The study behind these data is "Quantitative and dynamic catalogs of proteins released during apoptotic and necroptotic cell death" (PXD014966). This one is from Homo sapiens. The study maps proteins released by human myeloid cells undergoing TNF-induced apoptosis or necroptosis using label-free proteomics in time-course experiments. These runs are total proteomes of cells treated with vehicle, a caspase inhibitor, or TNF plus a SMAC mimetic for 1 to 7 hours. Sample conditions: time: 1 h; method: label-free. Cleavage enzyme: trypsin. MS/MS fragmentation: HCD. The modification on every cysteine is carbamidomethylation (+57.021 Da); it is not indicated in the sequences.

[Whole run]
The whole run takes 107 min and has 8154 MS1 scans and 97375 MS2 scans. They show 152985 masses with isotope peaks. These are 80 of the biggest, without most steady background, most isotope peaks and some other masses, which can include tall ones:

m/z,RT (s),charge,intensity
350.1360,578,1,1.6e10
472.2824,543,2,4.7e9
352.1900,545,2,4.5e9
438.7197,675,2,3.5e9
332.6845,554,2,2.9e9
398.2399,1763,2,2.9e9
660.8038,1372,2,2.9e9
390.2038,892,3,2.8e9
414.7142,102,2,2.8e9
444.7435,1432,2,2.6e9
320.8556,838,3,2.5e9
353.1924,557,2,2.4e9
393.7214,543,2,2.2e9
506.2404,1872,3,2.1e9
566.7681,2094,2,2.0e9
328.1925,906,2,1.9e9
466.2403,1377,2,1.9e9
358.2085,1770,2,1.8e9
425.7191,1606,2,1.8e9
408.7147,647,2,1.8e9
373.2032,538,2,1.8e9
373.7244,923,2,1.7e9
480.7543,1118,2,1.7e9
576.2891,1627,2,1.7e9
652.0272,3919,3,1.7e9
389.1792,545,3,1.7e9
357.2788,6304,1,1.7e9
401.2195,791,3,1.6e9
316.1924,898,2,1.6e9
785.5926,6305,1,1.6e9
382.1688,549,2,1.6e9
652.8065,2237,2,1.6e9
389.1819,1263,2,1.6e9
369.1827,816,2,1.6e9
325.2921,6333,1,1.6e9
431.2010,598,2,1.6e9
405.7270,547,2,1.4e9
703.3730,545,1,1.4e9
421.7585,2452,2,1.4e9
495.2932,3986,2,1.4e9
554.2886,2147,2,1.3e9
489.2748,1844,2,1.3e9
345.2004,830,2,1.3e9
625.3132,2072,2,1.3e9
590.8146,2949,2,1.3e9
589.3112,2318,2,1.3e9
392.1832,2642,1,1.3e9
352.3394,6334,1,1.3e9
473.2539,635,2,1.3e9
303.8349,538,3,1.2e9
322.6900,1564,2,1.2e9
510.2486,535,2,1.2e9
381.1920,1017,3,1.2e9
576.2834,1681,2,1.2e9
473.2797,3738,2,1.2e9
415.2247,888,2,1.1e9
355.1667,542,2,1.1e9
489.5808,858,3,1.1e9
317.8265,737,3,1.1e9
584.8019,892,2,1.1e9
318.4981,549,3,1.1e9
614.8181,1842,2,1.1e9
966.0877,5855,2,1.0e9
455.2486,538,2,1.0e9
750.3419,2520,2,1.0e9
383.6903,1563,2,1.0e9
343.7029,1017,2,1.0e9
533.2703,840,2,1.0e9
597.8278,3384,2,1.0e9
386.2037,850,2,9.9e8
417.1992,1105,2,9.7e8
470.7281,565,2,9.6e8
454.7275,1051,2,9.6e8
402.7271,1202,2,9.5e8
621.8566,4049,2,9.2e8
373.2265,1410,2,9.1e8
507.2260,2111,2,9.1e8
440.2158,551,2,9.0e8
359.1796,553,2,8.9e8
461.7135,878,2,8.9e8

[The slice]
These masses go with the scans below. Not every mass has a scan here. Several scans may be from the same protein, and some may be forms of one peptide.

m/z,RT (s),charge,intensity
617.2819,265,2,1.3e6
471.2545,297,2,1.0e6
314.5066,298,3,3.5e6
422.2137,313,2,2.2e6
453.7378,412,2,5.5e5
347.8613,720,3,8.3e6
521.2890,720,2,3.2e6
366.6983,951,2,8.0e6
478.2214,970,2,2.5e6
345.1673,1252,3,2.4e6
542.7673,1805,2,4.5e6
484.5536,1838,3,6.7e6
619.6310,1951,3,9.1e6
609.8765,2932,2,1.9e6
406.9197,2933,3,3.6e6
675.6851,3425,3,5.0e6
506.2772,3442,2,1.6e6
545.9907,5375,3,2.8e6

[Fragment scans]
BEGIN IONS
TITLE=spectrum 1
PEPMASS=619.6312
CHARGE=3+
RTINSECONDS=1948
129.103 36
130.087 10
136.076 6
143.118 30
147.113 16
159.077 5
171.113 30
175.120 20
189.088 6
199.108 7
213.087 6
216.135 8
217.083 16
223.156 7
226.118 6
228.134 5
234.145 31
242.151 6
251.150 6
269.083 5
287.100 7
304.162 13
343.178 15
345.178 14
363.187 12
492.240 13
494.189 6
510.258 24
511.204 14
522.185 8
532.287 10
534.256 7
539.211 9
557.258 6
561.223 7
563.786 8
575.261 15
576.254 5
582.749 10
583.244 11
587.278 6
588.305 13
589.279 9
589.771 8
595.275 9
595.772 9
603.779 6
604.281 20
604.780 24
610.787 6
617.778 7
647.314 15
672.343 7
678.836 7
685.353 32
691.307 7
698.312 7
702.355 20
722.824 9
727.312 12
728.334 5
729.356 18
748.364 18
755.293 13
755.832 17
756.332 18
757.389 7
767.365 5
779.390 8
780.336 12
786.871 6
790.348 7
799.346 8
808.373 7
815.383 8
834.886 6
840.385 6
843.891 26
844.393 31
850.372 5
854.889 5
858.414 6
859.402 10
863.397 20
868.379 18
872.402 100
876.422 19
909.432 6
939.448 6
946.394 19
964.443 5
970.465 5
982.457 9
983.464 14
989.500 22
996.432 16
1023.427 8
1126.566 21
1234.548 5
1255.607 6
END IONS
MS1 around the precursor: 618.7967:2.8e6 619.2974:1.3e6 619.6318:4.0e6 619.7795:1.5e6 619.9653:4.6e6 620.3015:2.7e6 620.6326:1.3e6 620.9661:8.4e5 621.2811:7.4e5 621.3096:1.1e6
Interpretation: IGGGDTTEHIQTHFESK (confidence 65%); else LGGGDTTEHIQTHFESK (confidence 35%)
The sequence fits with Ile and with Leu.
Labelled peaks for the first candidate:
mz,ion
129.103,y1-H2O
130.087,y1-NH3
143.118,a2
147.113,y1
171.113,b2
189.088,int. DT-CO
216.135,y2-H2O
217.083,int. DT
223.156,int. HI-CO
228.134,b3
234.145,y2
242.151,int. IQ
251.150,int. HI
287.100,int. GGGD
345.178,y3-H2O
363.187,y3
510.258,y4
563.786,y9++
647.314,y5
678.836,y11++
729.356,y12++
748.364,y6
786.871,y13++
815.383,y14++
834.886,y15-H2O++
840.385,a9
843.891,y15++
844.393,y15++ 13C
850.372,b9-H2O
858.414,y7-H2O
859.402,y7-NH3
863.397,y16-H2O++
868.379,b9
872.402,y16++
876.422,y7
989.500,y8
1126.566,y9
1255.607,y10

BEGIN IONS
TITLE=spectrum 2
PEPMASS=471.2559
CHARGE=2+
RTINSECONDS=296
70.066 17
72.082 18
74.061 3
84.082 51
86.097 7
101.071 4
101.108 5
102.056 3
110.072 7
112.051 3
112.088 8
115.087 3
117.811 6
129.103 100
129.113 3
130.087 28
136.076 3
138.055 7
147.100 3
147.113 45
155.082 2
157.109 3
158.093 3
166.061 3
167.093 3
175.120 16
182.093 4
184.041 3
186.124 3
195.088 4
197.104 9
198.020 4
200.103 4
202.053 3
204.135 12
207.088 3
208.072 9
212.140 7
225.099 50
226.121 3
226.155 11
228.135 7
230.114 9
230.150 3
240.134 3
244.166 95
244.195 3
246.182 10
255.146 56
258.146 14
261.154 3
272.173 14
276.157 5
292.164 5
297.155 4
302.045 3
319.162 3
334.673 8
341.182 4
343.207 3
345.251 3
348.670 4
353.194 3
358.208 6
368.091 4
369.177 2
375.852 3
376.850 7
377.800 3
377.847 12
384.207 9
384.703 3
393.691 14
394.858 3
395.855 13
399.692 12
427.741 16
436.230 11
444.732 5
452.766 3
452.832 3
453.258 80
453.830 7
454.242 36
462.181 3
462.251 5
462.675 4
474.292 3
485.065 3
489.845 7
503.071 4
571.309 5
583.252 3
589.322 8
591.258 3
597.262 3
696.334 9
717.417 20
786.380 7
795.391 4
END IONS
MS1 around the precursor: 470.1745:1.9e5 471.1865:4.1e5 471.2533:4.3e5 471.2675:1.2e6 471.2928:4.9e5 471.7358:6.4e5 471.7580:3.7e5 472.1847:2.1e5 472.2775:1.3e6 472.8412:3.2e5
Interpretation: SHKDEVVK (confidence 99%)
Labelled peaks:
mz,ion
72.082,V immonium
84.082,K-NH3 immonium
101.108,K immonium
102.056,E immonium
110.072,H immonium
129.103,y1-H2O
130.087,y1-NH3
147.113,y1
197.104,a2
207.088,b2-H2O
225.099,b2
246.182,y2
345.251,y3
348.670,b6++
353.194,b3
427.741,y7++
462.251,p-H2O++
474.292,y4
571.309,y5-H2O
589.322,y5
597.262,b5
696.334,b6
717.417,y6

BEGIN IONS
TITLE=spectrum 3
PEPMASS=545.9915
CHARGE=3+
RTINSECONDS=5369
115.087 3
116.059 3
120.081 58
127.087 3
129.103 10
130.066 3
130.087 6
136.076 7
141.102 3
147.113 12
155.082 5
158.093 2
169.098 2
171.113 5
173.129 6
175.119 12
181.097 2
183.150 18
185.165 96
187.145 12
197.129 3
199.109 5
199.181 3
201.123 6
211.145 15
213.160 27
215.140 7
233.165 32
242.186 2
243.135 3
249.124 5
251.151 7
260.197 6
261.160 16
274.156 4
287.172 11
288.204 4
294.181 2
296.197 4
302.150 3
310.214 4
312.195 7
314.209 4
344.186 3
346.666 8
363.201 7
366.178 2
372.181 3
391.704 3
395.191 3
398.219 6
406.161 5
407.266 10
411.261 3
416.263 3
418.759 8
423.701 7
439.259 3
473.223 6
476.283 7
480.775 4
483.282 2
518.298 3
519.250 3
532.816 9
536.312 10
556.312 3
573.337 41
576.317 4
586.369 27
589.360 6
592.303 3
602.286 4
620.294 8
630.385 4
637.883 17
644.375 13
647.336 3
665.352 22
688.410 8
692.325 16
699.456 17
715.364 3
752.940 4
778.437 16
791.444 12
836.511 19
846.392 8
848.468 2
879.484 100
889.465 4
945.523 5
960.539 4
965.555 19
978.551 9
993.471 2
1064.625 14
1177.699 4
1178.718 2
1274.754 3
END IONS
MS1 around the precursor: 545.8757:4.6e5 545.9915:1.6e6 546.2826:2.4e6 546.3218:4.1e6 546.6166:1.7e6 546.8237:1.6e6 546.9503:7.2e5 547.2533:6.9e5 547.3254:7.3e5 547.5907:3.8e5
Interpretation: IFTPIVEHLGLQIR (confidence 99%)
Labelled peaks:
mz,ion
120.081,F immonium
158.093,y1-NH3
175.119,y1
233.165,a2
261.160,b2
288.204,y2
294.181,int. TPI-H2O
310.214,int. PIV
312.195,int. TPI
366.178,int. VEH
411.261,int. TPIV
416.263,y3
418.759,y7++
439.259,int. PIVE
483.282,y8++
532.816,y9++
576.317,int. PIVEH
586.369,y5
589.360,y10++
637.883,y11++
688.410,y12++
699.456,y6
752.940,y13-H2O++
836.511,y7
965.555,y8
1064.625,y9
1177.699,y10
1274.754,y11
Likely also present: LVTLEEFLK (2+, m/z 546.32): y1 147.113, b2 213.160, y2 260.197, b3 314.209, y3 407.266, y4 536.312, y5 665.352, y6 778.437, y7 879.484, y8 978.551

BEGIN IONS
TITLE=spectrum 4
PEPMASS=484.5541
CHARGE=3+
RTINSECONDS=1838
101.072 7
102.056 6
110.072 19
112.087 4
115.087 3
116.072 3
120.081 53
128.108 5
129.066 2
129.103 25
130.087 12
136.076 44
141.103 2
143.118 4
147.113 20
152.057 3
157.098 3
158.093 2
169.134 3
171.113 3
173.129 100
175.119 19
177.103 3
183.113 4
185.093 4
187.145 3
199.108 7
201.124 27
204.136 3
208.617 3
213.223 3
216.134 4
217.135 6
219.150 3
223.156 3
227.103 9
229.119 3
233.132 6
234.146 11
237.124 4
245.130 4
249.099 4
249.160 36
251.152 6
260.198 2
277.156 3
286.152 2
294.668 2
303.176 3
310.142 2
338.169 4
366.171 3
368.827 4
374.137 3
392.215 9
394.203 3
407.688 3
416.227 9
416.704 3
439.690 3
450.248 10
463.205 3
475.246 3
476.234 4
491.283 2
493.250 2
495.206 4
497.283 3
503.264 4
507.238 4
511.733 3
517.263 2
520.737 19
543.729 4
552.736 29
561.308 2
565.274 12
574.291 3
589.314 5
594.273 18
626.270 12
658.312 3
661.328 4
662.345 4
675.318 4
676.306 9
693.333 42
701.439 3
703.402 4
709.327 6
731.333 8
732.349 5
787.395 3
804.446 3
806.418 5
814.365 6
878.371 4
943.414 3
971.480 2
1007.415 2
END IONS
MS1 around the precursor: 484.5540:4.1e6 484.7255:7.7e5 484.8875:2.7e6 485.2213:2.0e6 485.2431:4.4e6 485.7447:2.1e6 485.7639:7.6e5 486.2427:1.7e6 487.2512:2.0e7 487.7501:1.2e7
Interpretation: SIFPEM[+15.9949]HSDSASK (confidence 99%)
Labelled peaks:
mz,ion
102.056,E immonium
110.072,H immonium
120.081,F immonium
129.103,y1-H2O
130.087,y1-NH3
147.113,y1
173.129,a2
183.113,b2-H2O
199.108,int. PE-CO
201.124,b2
216.134,y2-H2O
217.135,int. FP-CO
227.103,int. PE
234.146,y2
245.130,int. FP
366.171,y7++
368.827,y10+++
374.137,int. PEM[+15.9949]
392.215,y4
407.688,y8-CH4SO++
439.690,y8++
495.206,y9-H2O++
507.238,y5
520.737,y10-CH4SO++
543.729,y10-H2O++
552.736,y10++
574.291,b5
594.273,y6
626.270,y11++
731.333,y7
878.371,y8
943.414,y9-CH4SO
1007.415,y9
Likely also present: YIQDFQR (2+, m/z 485.24): y1 175.119, b2 277.156, y2 303.176, y3 450.248, y4 565.274, y5 693.333, y6 806.418

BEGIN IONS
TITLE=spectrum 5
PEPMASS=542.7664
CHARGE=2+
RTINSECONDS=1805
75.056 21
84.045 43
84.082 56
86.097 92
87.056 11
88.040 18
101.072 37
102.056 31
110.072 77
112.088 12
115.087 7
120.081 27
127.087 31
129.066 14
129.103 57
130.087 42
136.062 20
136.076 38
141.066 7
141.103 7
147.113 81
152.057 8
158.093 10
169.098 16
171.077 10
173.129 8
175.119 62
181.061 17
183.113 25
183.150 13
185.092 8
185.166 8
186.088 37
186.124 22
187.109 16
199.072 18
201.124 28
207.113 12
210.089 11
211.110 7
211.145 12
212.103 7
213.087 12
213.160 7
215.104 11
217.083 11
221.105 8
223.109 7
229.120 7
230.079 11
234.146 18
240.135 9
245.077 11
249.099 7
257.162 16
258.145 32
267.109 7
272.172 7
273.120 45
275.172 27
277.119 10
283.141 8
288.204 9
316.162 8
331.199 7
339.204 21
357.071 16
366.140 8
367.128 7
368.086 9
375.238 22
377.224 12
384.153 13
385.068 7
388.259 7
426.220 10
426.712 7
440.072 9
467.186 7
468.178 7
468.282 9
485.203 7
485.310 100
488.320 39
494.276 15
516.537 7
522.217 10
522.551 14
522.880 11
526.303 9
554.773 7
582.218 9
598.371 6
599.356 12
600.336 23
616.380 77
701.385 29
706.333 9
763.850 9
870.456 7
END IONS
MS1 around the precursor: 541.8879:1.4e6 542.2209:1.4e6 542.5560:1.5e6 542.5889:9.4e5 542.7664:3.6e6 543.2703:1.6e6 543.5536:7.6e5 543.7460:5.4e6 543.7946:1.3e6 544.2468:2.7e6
Interpretation: [-17.0265]-QSGQTDPLQK (confidence 99%)
Labelled peaks:
mz,ion
84.045,a1
84.082,K-NH3 immonium
86.097,L/I immonium
88.040,D immonium
101.072,Q immonium
129.103,y1-H2O
130.087,y1-NH3
147.113,y1
171.077,a2
181.061,b2-H2O
199.072,b2
257.162,y2-H2O
258.145,y2-NH3
273.120,int. SGQ
275.172,y2
339.204,int. PLQ
366.140,b4-H2O
367.128,b4-NH3
384.153,b4
388.259,y3
467.186,b5-H2O
468.178,b5-NH3
468.282,y4-NH3
485.203,b5
485.310,y4
582.218,b6-H2O
600.336,y5
701.385,y6

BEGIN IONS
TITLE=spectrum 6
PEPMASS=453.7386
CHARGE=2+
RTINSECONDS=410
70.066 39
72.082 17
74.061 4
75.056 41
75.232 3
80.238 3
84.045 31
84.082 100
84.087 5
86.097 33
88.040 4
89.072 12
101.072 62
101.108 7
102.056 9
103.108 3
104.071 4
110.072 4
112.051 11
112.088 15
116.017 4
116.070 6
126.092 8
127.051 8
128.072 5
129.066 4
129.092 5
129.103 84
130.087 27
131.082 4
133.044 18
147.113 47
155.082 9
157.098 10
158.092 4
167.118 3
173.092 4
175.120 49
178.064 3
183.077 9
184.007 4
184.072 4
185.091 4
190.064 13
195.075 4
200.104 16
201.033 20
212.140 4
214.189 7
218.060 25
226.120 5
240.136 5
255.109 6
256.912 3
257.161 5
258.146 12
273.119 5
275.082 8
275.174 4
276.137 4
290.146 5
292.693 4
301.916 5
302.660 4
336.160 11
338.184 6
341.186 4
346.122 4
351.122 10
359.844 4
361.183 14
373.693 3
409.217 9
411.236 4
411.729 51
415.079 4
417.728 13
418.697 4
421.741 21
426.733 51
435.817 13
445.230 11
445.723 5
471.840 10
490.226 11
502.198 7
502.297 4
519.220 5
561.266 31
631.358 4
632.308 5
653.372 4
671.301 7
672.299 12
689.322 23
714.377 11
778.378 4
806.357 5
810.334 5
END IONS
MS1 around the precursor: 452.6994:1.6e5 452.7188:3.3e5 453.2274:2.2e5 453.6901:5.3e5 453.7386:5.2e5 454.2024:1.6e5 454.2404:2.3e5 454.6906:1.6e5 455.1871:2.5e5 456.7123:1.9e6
Interpretation: KM[+15.9949]ENIQK (confidence 90%)
Labelled peaks:
mz,ion
84.045,E-H2O immonium
84.082,K-NH3 immonium
86.097,L/I immonium
101.072,Q immonium
101.108,a1
102.056,E immonium
129.103,y1-H2O
130.087,y1-NH3
147.113,y1
212.140,b2-CH4SO
257.161,y2-H2O
258.146,y2-NH3
275.174,y2
276.137,b2
421.741,p-CH4SO++
445.230,p-NH3++
502.198,b4-NH3
502.297,y4
519.220,b4
632.308,b5
714.377,y6-CH4SO
778.378,y6
Likely also present: GCQAEADR (2+, m/z 453.69): y1 175.120, b2 218.060, y2 290.146, y3 361.183, y4 490.226, y5 561.266, y6 689.322

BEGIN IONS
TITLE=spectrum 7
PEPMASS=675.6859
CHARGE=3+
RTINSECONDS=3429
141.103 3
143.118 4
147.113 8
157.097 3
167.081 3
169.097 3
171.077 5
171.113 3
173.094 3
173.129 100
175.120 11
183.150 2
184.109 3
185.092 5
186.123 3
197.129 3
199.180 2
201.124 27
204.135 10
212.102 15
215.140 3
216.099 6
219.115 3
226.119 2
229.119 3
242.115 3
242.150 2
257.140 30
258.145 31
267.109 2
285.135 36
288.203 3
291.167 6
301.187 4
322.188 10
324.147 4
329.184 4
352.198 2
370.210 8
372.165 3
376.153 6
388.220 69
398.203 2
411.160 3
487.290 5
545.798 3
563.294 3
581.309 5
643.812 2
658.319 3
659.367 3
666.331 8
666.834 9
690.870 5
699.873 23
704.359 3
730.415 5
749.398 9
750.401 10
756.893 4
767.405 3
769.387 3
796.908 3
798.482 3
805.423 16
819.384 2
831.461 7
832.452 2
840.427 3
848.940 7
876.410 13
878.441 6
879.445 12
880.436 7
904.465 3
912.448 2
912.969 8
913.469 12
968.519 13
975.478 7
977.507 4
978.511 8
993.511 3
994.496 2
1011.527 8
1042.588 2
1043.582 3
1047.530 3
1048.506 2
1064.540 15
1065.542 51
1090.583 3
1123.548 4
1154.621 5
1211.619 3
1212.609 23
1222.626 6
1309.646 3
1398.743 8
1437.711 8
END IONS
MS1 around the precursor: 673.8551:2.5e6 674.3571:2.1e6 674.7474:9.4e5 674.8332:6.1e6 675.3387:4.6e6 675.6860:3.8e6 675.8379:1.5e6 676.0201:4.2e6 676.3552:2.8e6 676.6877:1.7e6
Interpretation: SIGASPNPFSVHTATAVPSGK (confidence 99%)
Labelled peaks:
mz,ion
143.118,int. IG-CO
147.113,y1
157.097,int. SP-CO
167.081,int. SP-H2O
171.113,int. IG
173.094,int. TA
173.129,a2
184.109,int. PN-CO
185.092,int. SP
186.123,y2-H2O
197.129,int. VP
201.124,b2
204.135,y2
212.102,int. PN
216.099,int. GAS
242.115,int. PSG
242.150,int. IGA
258.145,b3
291.167,y3
301.187,a4
329.184,b4
370.210,y4-H2O
388.220,y4
398.203,b5-H2O
487.290,y5
690.870,y14-H2O++
699.873,y14++
730.415,y8
756.893,y15++
796.908,y16-NH3++
805.423,y16++
831.461,y9
840.427,y17-NH3++
848.940,y17++
912.969,y19++
913.469,y19++ 13C
968.519,y10
1154.621,y12
1398.743,y14
Likely also present: HFSVEGQLEFR (2+, m/z 674.84): y1 175.120, b2 285.135, y2 322.188, y6 749.398, y7 878.441, y8 977.507, y9 1064.540

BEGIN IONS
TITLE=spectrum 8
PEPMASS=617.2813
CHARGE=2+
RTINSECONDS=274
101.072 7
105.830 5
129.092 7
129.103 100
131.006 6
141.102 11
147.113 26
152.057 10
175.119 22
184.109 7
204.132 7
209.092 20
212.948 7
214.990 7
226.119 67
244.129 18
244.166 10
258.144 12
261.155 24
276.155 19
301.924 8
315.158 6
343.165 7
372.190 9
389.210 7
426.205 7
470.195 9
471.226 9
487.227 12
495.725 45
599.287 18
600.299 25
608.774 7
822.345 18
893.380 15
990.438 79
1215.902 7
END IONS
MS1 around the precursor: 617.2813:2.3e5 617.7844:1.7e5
Interpretation: DKPASENSEEK (confidence 99%)
Labelled peaks:
mz,ion
129.103,y1-H2O
147.113,y1
226.119,b2-H2O
244.129,b2
258.144,y2-H2O
276.155,y2
495.725,y9++
608.774,p-NH3++
822.345,y7
893.380,y8
990.438,y9

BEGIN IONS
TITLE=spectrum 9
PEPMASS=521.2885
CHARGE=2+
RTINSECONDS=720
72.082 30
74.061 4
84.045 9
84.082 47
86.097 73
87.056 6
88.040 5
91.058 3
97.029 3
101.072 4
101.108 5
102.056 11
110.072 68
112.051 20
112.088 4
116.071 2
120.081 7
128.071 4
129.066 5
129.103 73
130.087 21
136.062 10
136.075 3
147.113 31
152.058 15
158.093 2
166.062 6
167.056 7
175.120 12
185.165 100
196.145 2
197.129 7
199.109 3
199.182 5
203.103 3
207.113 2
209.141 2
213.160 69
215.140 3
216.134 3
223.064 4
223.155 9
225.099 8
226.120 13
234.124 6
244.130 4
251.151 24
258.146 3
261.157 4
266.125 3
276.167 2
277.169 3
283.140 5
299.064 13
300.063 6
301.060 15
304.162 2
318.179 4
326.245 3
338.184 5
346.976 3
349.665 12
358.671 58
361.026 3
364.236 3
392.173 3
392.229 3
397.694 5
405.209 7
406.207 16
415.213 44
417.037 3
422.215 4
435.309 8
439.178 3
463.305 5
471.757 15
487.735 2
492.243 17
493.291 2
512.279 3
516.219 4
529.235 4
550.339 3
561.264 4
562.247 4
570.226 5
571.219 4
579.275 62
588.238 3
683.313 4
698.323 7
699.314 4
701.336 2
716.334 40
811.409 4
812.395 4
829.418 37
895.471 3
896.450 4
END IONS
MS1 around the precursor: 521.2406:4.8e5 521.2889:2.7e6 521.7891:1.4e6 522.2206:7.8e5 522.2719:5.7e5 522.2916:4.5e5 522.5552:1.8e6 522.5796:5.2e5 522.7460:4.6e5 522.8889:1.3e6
Interpretation: VILHSSSGNK (confidence 99%)
Labelled peaks:
mz,ion
72.082,V immonium
84.082,K-NH3 immonium
86.097,L/I immonium
87.056,N immonium
101.108,K immonium
110.072,H immonium
129.103,y1-H2O
130.087,y1-NH3
147.113,y1
185.165,a2
213.160,b2
223.155,int. LH-CO
225.099,int. HS
244.130,y2-NH3
251.151,int. LH
261.157,y2
318.179,y3
326.245,b3
338.184,int. LHS
349.665,y7-H2O++
358.671,y7++
364.236,int. ILH
405.209,y4
406.207,y8-H2O++
415.213,y8++
435.309,a4
463.305,b4
471.757,y9++
492.243,y5
512.279,p-H2O++
550.339,b5
561.264,y6-H2O
562.247,y6-NH3
579.275,y6
698.323,y7-H2O
699.314,y7-NH3
716.334,y7
811.409,y8-H2O
812.395,y8-NH3
829.418,y8
895.471,b9

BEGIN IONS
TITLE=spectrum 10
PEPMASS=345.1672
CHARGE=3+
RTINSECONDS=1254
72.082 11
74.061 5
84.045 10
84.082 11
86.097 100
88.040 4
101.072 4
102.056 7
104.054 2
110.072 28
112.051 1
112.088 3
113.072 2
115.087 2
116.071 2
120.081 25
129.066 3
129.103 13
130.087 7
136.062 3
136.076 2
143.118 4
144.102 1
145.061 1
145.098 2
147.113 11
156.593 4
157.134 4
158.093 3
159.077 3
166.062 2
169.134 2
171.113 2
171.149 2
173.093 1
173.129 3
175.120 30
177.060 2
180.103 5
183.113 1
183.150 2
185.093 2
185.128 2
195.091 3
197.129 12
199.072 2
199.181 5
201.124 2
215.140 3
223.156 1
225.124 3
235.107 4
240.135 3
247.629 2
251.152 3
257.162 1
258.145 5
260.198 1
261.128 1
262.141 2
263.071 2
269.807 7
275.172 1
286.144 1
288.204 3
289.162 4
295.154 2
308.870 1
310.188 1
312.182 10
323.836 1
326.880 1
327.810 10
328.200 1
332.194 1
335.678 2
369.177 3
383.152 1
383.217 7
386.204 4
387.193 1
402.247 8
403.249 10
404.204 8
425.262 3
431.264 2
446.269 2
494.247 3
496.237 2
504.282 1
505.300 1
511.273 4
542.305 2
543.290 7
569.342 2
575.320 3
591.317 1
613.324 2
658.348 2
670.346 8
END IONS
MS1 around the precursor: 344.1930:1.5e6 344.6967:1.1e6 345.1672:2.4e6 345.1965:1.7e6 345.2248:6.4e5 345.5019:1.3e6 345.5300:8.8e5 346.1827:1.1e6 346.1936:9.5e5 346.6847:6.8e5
Interpretation: LM[+15.9949]DFQAHR (confidence 99%)
Labelled peaks:
mz,ion
84.045,Q-NH3 immonium
86.097,L/I immonium
88.040,D immonium
101.072,Q immonium
104.054,M immonium
110.072,H immonium
112.088,R-NH3 immonium
120.081,F immonium
156.593,y2++
158.093,y1-NH3
175.120,y1
197.129,b2-CH4SO
247.629,y4-NH3++
261.128,b2
263.071,int. M[+15.9949]D
295.154,y2-NH3
312.182,y2
323.836,p-CH4SO+++
383.217,y3
387.193,y6++
494.247,y4-NH3
511.273,y4
658.348,y5

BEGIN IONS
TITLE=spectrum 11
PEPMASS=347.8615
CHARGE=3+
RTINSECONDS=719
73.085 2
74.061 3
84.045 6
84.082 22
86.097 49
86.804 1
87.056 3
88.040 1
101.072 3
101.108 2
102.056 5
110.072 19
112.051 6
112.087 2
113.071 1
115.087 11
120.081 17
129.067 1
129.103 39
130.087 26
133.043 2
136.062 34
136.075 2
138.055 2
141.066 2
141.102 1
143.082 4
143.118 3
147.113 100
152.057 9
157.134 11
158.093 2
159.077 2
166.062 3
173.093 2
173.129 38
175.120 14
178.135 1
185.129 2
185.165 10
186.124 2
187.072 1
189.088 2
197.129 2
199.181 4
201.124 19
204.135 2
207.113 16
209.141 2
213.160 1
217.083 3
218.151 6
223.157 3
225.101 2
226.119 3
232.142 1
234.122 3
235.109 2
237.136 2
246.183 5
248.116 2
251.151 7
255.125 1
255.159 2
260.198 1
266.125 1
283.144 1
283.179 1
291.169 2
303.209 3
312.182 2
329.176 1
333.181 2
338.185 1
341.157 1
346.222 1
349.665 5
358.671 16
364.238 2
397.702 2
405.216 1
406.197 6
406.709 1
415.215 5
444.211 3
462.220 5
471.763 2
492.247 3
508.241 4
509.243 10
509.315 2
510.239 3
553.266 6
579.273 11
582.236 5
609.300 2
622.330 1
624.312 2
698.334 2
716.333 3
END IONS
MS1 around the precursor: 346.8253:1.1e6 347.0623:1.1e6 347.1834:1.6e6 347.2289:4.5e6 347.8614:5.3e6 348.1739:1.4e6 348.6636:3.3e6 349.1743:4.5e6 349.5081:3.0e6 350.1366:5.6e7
Same neutral mass as scan 9, at another charge and at about the same time. Recurring here: scan 9's b2, y1, y4, y5, y6, y7, y7++ and y8++.
Interpretation: VILHSSSGNK (confidence 98%)
Labelled peaks:
mz,ion
74.061,y1++
84.082,K-NH3 immonium
86.097,L/I immonium
87.056,N immonium
101.108,K immonium
110.072,H immonium
129.103,y1-H2O
130.087,y1-NH3
147.113,y1
185.165,a2
213.160,b2
338.185,int. LHS
349.665,y7-H2O++
358.671,y7++
364.238,int. ILH
405.216,y4
415.215,y8++
492.247,y5
579.273,y6
698.334,y7-H2O
716.333,y7

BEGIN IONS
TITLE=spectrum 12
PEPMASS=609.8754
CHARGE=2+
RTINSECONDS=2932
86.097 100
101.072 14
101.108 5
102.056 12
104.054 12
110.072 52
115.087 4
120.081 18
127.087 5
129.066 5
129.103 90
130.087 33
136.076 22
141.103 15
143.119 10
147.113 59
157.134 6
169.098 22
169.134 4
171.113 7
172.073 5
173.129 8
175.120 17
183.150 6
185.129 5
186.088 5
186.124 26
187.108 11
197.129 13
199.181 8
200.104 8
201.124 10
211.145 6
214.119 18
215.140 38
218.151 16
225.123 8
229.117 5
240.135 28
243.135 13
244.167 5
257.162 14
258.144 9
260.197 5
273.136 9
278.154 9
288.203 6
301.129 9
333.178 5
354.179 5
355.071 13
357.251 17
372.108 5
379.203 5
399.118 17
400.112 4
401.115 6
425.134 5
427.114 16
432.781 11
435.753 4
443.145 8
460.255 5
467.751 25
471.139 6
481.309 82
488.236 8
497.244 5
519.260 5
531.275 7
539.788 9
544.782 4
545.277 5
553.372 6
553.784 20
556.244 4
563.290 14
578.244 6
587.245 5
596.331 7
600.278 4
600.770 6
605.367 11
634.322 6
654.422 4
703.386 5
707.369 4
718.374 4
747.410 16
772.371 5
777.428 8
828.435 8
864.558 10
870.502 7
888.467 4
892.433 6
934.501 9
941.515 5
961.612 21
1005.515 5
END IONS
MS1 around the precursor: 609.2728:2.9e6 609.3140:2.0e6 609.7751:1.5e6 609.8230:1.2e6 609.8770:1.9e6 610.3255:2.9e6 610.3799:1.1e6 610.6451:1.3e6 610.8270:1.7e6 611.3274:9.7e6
Interpretation: KEPPLTPVPLK (confidence 99%)
Labelled peaks:
mz,ion
86.097,L/I immonium
101.108,a1
102.056,E immonium
129.103,y1-H2O
130.087,y1-NH3
147.113,y1
240.135,b2-H2O
258.144,b2
260.197,y2
357.251,y3
432.781,y8++
481.309,y9++
553.372,y5
605.367,int. PPLTPV
654.422,y6
864.558,y8
961.612,y9

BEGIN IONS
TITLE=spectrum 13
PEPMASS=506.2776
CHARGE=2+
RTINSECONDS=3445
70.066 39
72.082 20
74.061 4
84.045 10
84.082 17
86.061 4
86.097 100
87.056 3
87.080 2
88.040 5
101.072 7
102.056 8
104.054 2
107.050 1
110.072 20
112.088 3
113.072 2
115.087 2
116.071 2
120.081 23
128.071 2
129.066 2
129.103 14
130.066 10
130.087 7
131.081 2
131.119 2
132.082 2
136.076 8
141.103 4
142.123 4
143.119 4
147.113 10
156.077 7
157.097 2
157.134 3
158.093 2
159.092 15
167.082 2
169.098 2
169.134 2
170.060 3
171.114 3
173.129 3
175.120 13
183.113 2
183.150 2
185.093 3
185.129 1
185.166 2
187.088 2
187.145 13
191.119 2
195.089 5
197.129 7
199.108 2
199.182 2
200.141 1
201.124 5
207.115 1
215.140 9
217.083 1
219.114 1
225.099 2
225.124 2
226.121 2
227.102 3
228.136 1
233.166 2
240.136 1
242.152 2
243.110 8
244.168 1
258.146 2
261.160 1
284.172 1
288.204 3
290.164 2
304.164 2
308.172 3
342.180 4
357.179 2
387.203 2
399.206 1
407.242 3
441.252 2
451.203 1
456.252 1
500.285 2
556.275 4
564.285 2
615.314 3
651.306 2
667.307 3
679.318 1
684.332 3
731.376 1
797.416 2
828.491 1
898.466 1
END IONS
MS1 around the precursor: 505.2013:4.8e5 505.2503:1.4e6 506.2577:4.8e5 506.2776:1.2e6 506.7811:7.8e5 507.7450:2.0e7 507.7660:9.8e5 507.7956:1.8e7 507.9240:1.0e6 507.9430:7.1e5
Interpretation: ITLQDVVSH (confidence 99%)
Labelled peaks:
mz,ion
72.082,V immonium
74.061,T immonium
84.045,Q-NH3 immonium
86.097,L/I immonium
88.040,D immonium
101.072,Q immonium
110.072,H immonium
156.077,y1
187.145,a2
197.129,b2-H2O
215.140,b2
225.099,y2-H2O
243.110,y2
342.180,y3
357.179,int. LQD
441.252,y4
556.275,y5
667.307,y6-NH3
684.332,y6
797.416,y7
898.466,y8

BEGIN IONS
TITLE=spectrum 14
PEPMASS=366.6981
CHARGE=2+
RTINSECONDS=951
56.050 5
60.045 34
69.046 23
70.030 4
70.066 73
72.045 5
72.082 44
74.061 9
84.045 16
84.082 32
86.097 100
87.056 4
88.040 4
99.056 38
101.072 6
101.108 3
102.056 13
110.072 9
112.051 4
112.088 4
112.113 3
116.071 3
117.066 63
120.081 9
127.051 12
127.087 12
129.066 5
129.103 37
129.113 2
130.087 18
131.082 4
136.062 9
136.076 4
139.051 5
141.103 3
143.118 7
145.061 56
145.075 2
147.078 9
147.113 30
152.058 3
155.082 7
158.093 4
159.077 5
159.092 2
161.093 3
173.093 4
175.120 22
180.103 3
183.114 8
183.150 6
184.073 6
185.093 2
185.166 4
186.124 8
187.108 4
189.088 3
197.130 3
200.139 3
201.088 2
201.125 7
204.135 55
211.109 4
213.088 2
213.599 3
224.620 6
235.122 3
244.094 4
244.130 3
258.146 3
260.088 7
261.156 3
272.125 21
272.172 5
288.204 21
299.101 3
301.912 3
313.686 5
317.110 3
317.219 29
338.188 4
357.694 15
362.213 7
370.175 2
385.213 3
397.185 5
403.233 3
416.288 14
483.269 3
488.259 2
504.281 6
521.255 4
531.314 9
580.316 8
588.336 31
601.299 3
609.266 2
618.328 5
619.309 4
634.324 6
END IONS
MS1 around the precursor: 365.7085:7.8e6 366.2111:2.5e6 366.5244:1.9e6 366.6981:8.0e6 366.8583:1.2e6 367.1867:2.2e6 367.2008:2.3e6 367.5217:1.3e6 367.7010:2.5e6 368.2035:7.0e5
Interpretation: GSGDVLGK (confidence 99%)
Labelled peaks:
mz,ion
60.045,S immonium
72.082,V immonium
84.082,K-NH3 immonium
86.097,L/I immonium
88.040,D immonium
101.108,K immonium
117.066,a2
127.051,b2-H2O
129.103,y1-H2O
130.087,y1-NH3
145.061,b2
147.113,y1
184.073,b3-H2O
186.124,y2-H2O
187.108,y2-NH3
204.135,y2
260.088,int. SGD
272.125,int. GDV
299.101,b4-H2O
317.110,b4
317.219,y3
338.188,y7++
357.694,p-H2O++
416.288,y4
531.314,y5
588.336,y6

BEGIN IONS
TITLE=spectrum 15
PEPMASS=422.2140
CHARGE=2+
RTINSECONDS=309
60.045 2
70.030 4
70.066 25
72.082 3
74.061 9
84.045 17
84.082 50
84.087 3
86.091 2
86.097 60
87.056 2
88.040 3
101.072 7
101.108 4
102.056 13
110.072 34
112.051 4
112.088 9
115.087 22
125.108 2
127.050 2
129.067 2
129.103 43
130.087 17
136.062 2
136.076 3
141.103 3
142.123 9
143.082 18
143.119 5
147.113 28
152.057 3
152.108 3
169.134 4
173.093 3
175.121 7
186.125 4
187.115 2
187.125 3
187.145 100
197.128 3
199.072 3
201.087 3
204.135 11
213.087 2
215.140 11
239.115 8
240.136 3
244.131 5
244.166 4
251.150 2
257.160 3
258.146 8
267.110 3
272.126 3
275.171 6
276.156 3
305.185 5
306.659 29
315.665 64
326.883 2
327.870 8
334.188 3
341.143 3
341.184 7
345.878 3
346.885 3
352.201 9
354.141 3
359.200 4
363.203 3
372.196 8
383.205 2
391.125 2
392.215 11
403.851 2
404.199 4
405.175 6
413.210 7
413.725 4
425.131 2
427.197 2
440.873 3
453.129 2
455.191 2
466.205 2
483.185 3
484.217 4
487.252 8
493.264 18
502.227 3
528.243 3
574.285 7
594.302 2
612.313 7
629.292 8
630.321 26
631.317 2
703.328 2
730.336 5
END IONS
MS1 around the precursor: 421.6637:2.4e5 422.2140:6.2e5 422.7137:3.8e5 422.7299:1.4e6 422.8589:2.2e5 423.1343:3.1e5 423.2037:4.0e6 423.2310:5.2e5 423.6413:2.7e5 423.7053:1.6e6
Interpretation: LTTDHEK (confidence 99%)
Labelled peaks:
mz,ion
74.061,T immonium
84.045,E-H2O immonium
84.082,K-NH3 immonium
86.097,L/I immonium
88.040,D immonium
101.108,K immonium
102.056,E immonium
110.072,H immonium
129.103,y1-H2O
130.087,y1-NH3
147.113,y1
187.145,a2
197.128,b2-H2O
215.140,b2
258.146,y2-H2O
276.156,y2
354.141,int. TDH
455.191,int. TTDH
483.185,int. TDHE
528.243,y4
629.292,y5
730.336,y6
Likely also present: TIHTSTGK (2+, m/z 422.73): y2 204.135, y3 305.185, b3 352.201, y4 392.215, y5 493.264, y6 630.321

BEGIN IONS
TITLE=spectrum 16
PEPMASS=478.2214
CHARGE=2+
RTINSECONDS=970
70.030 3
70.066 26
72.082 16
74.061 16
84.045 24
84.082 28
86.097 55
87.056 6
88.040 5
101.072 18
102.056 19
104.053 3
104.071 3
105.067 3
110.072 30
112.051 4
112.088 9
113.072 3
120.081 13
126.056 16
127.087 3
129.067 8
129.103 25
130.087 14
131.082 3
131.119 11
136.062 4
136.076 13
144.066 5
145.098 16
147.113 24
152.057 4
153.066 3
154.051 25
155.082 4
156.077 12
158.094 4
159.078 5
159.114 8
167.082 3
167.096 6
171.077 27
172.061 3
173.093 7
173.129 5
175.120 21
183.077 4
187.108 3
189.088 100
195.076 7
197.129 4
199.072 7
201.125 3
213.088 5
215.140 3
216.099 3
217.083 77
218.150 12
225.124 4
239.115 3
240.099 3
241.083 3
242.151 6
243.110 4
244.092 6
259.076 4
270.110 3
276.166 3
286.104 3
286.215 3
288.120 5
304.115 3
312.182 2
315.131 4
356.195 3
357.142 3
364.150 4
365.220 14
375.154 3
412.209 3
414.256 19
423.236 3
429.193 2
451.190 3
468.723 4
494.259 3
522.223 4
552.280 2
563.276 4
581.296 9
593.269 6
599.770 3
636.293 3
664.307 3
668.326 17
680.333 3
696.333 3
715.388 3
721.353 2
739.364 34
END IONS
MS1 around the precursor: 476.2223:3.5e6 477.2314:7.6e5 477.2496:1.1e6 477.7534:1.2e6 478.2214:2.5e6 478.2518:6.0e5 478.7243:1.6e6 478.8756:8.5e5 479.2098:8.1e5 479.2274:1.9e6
Interpretation: SEASSEFAK (confidence 99%)
Labelled peaks:
mz,ion
84.045,E-H2O immonium
84.082,K-NH3 immonium
102.056,E immonium
120.081,F immonium
129.103,y1-H2O
130.087,y1-NH3
147.113,y1
189.088,a2
199.072,b2-H2O
201.125,y2-NH3
217.083,b2
218.150,y2
270.110,b3-H2O
286.104,int. SSE-H2O
288.120,b3
304.115,int. SSE
357.142,b4-H2O
364.150,int. SEF
365.220,y3
375.154,b4
494.259,y4
581.296,y5
668.326,y6
721.353,y7-H2O
739.364,y7

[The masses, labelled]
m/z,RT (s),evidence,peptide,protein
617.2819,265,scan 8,DKPASENSEEK,ARID1A
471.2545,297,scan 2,SHKDEVVK,IQGAP1
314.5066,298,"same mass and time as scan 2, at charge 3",SHKDEVVK,IQGAP1
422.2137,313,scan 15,LTTDHEK,POLA1
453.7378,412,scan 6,KM[+15.9949]ENIQK,SMCHD1
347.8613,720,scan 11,VILHSSSGNK,SMCHD1
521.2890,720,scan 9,VILHSSSGNK,SMCHD1
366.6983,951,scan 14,GSGDVLGK,SMCHD1
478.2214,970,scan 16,SEASSEFAK,DHX38
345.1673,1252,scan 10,LM[+15.9949]DFQAHR,ARHGAP17
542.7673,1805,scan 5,[-17.0265]-QSGQTDPLQK,IQGAP1
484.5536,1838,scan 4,SIFPEM[+15.9949]HSDSASK,ARHGAP17
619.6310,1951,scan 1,IGGGDTTEHIQTHFESK (I or L uncertain),ARID1A (or a close relative)
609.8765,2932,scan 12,KEPPLTPVPLK,POLA1
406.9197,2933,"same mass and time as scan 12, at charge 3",KEPPLTPVPLK,POLA1
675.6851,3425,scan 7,SIGASPNPFSVHTATAVPSGK,POLA1
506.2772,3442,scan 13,ITLQDVVSH,IQGAP1
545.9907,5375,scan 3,IFTPIVEHLGLQIR,PNO1

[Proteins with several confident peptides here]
- Scans 1 and 8: 2 peptides of AT-rich interactive domain-containing protein 1A (ARID1A, O14497). These scans cover residues 1794-1804 and 1846-1862 of its 2285 residues. 1 of the peptides could also come from a close relative.
- Scans 2, 5 and 13: 3 peptides of Ras GTPase-activating-like protein IQGAP1 (IQGAP1, P46940). These scans cover residues 359-368, 804-811 and 925-933 of its 1657 residues.
- Scans 4 and 10: 2 peptides of Rho GTPase-activating protein 17 (ARHGAP17, Q68EM7). These scans cover residues 502-509 and 850-862 of its 881 residues.
- Scans 6, 9, 11 and 14: 3 peptides of Structural maintenance of chromosomes flexible hinge domain-containing protein 1 (SMCHD1, A6NHR9). These scans cover residues 750-759, 778-784 and 1718-1725 of its 2005 residues.
- Scans 7, 12 and 15: 3 peptides of DNA polymerase alpha catalytic subunit (POLA1, P09884). These scans cover residues 186-206, 214-224 and 1408-1414 of its 1462 residues.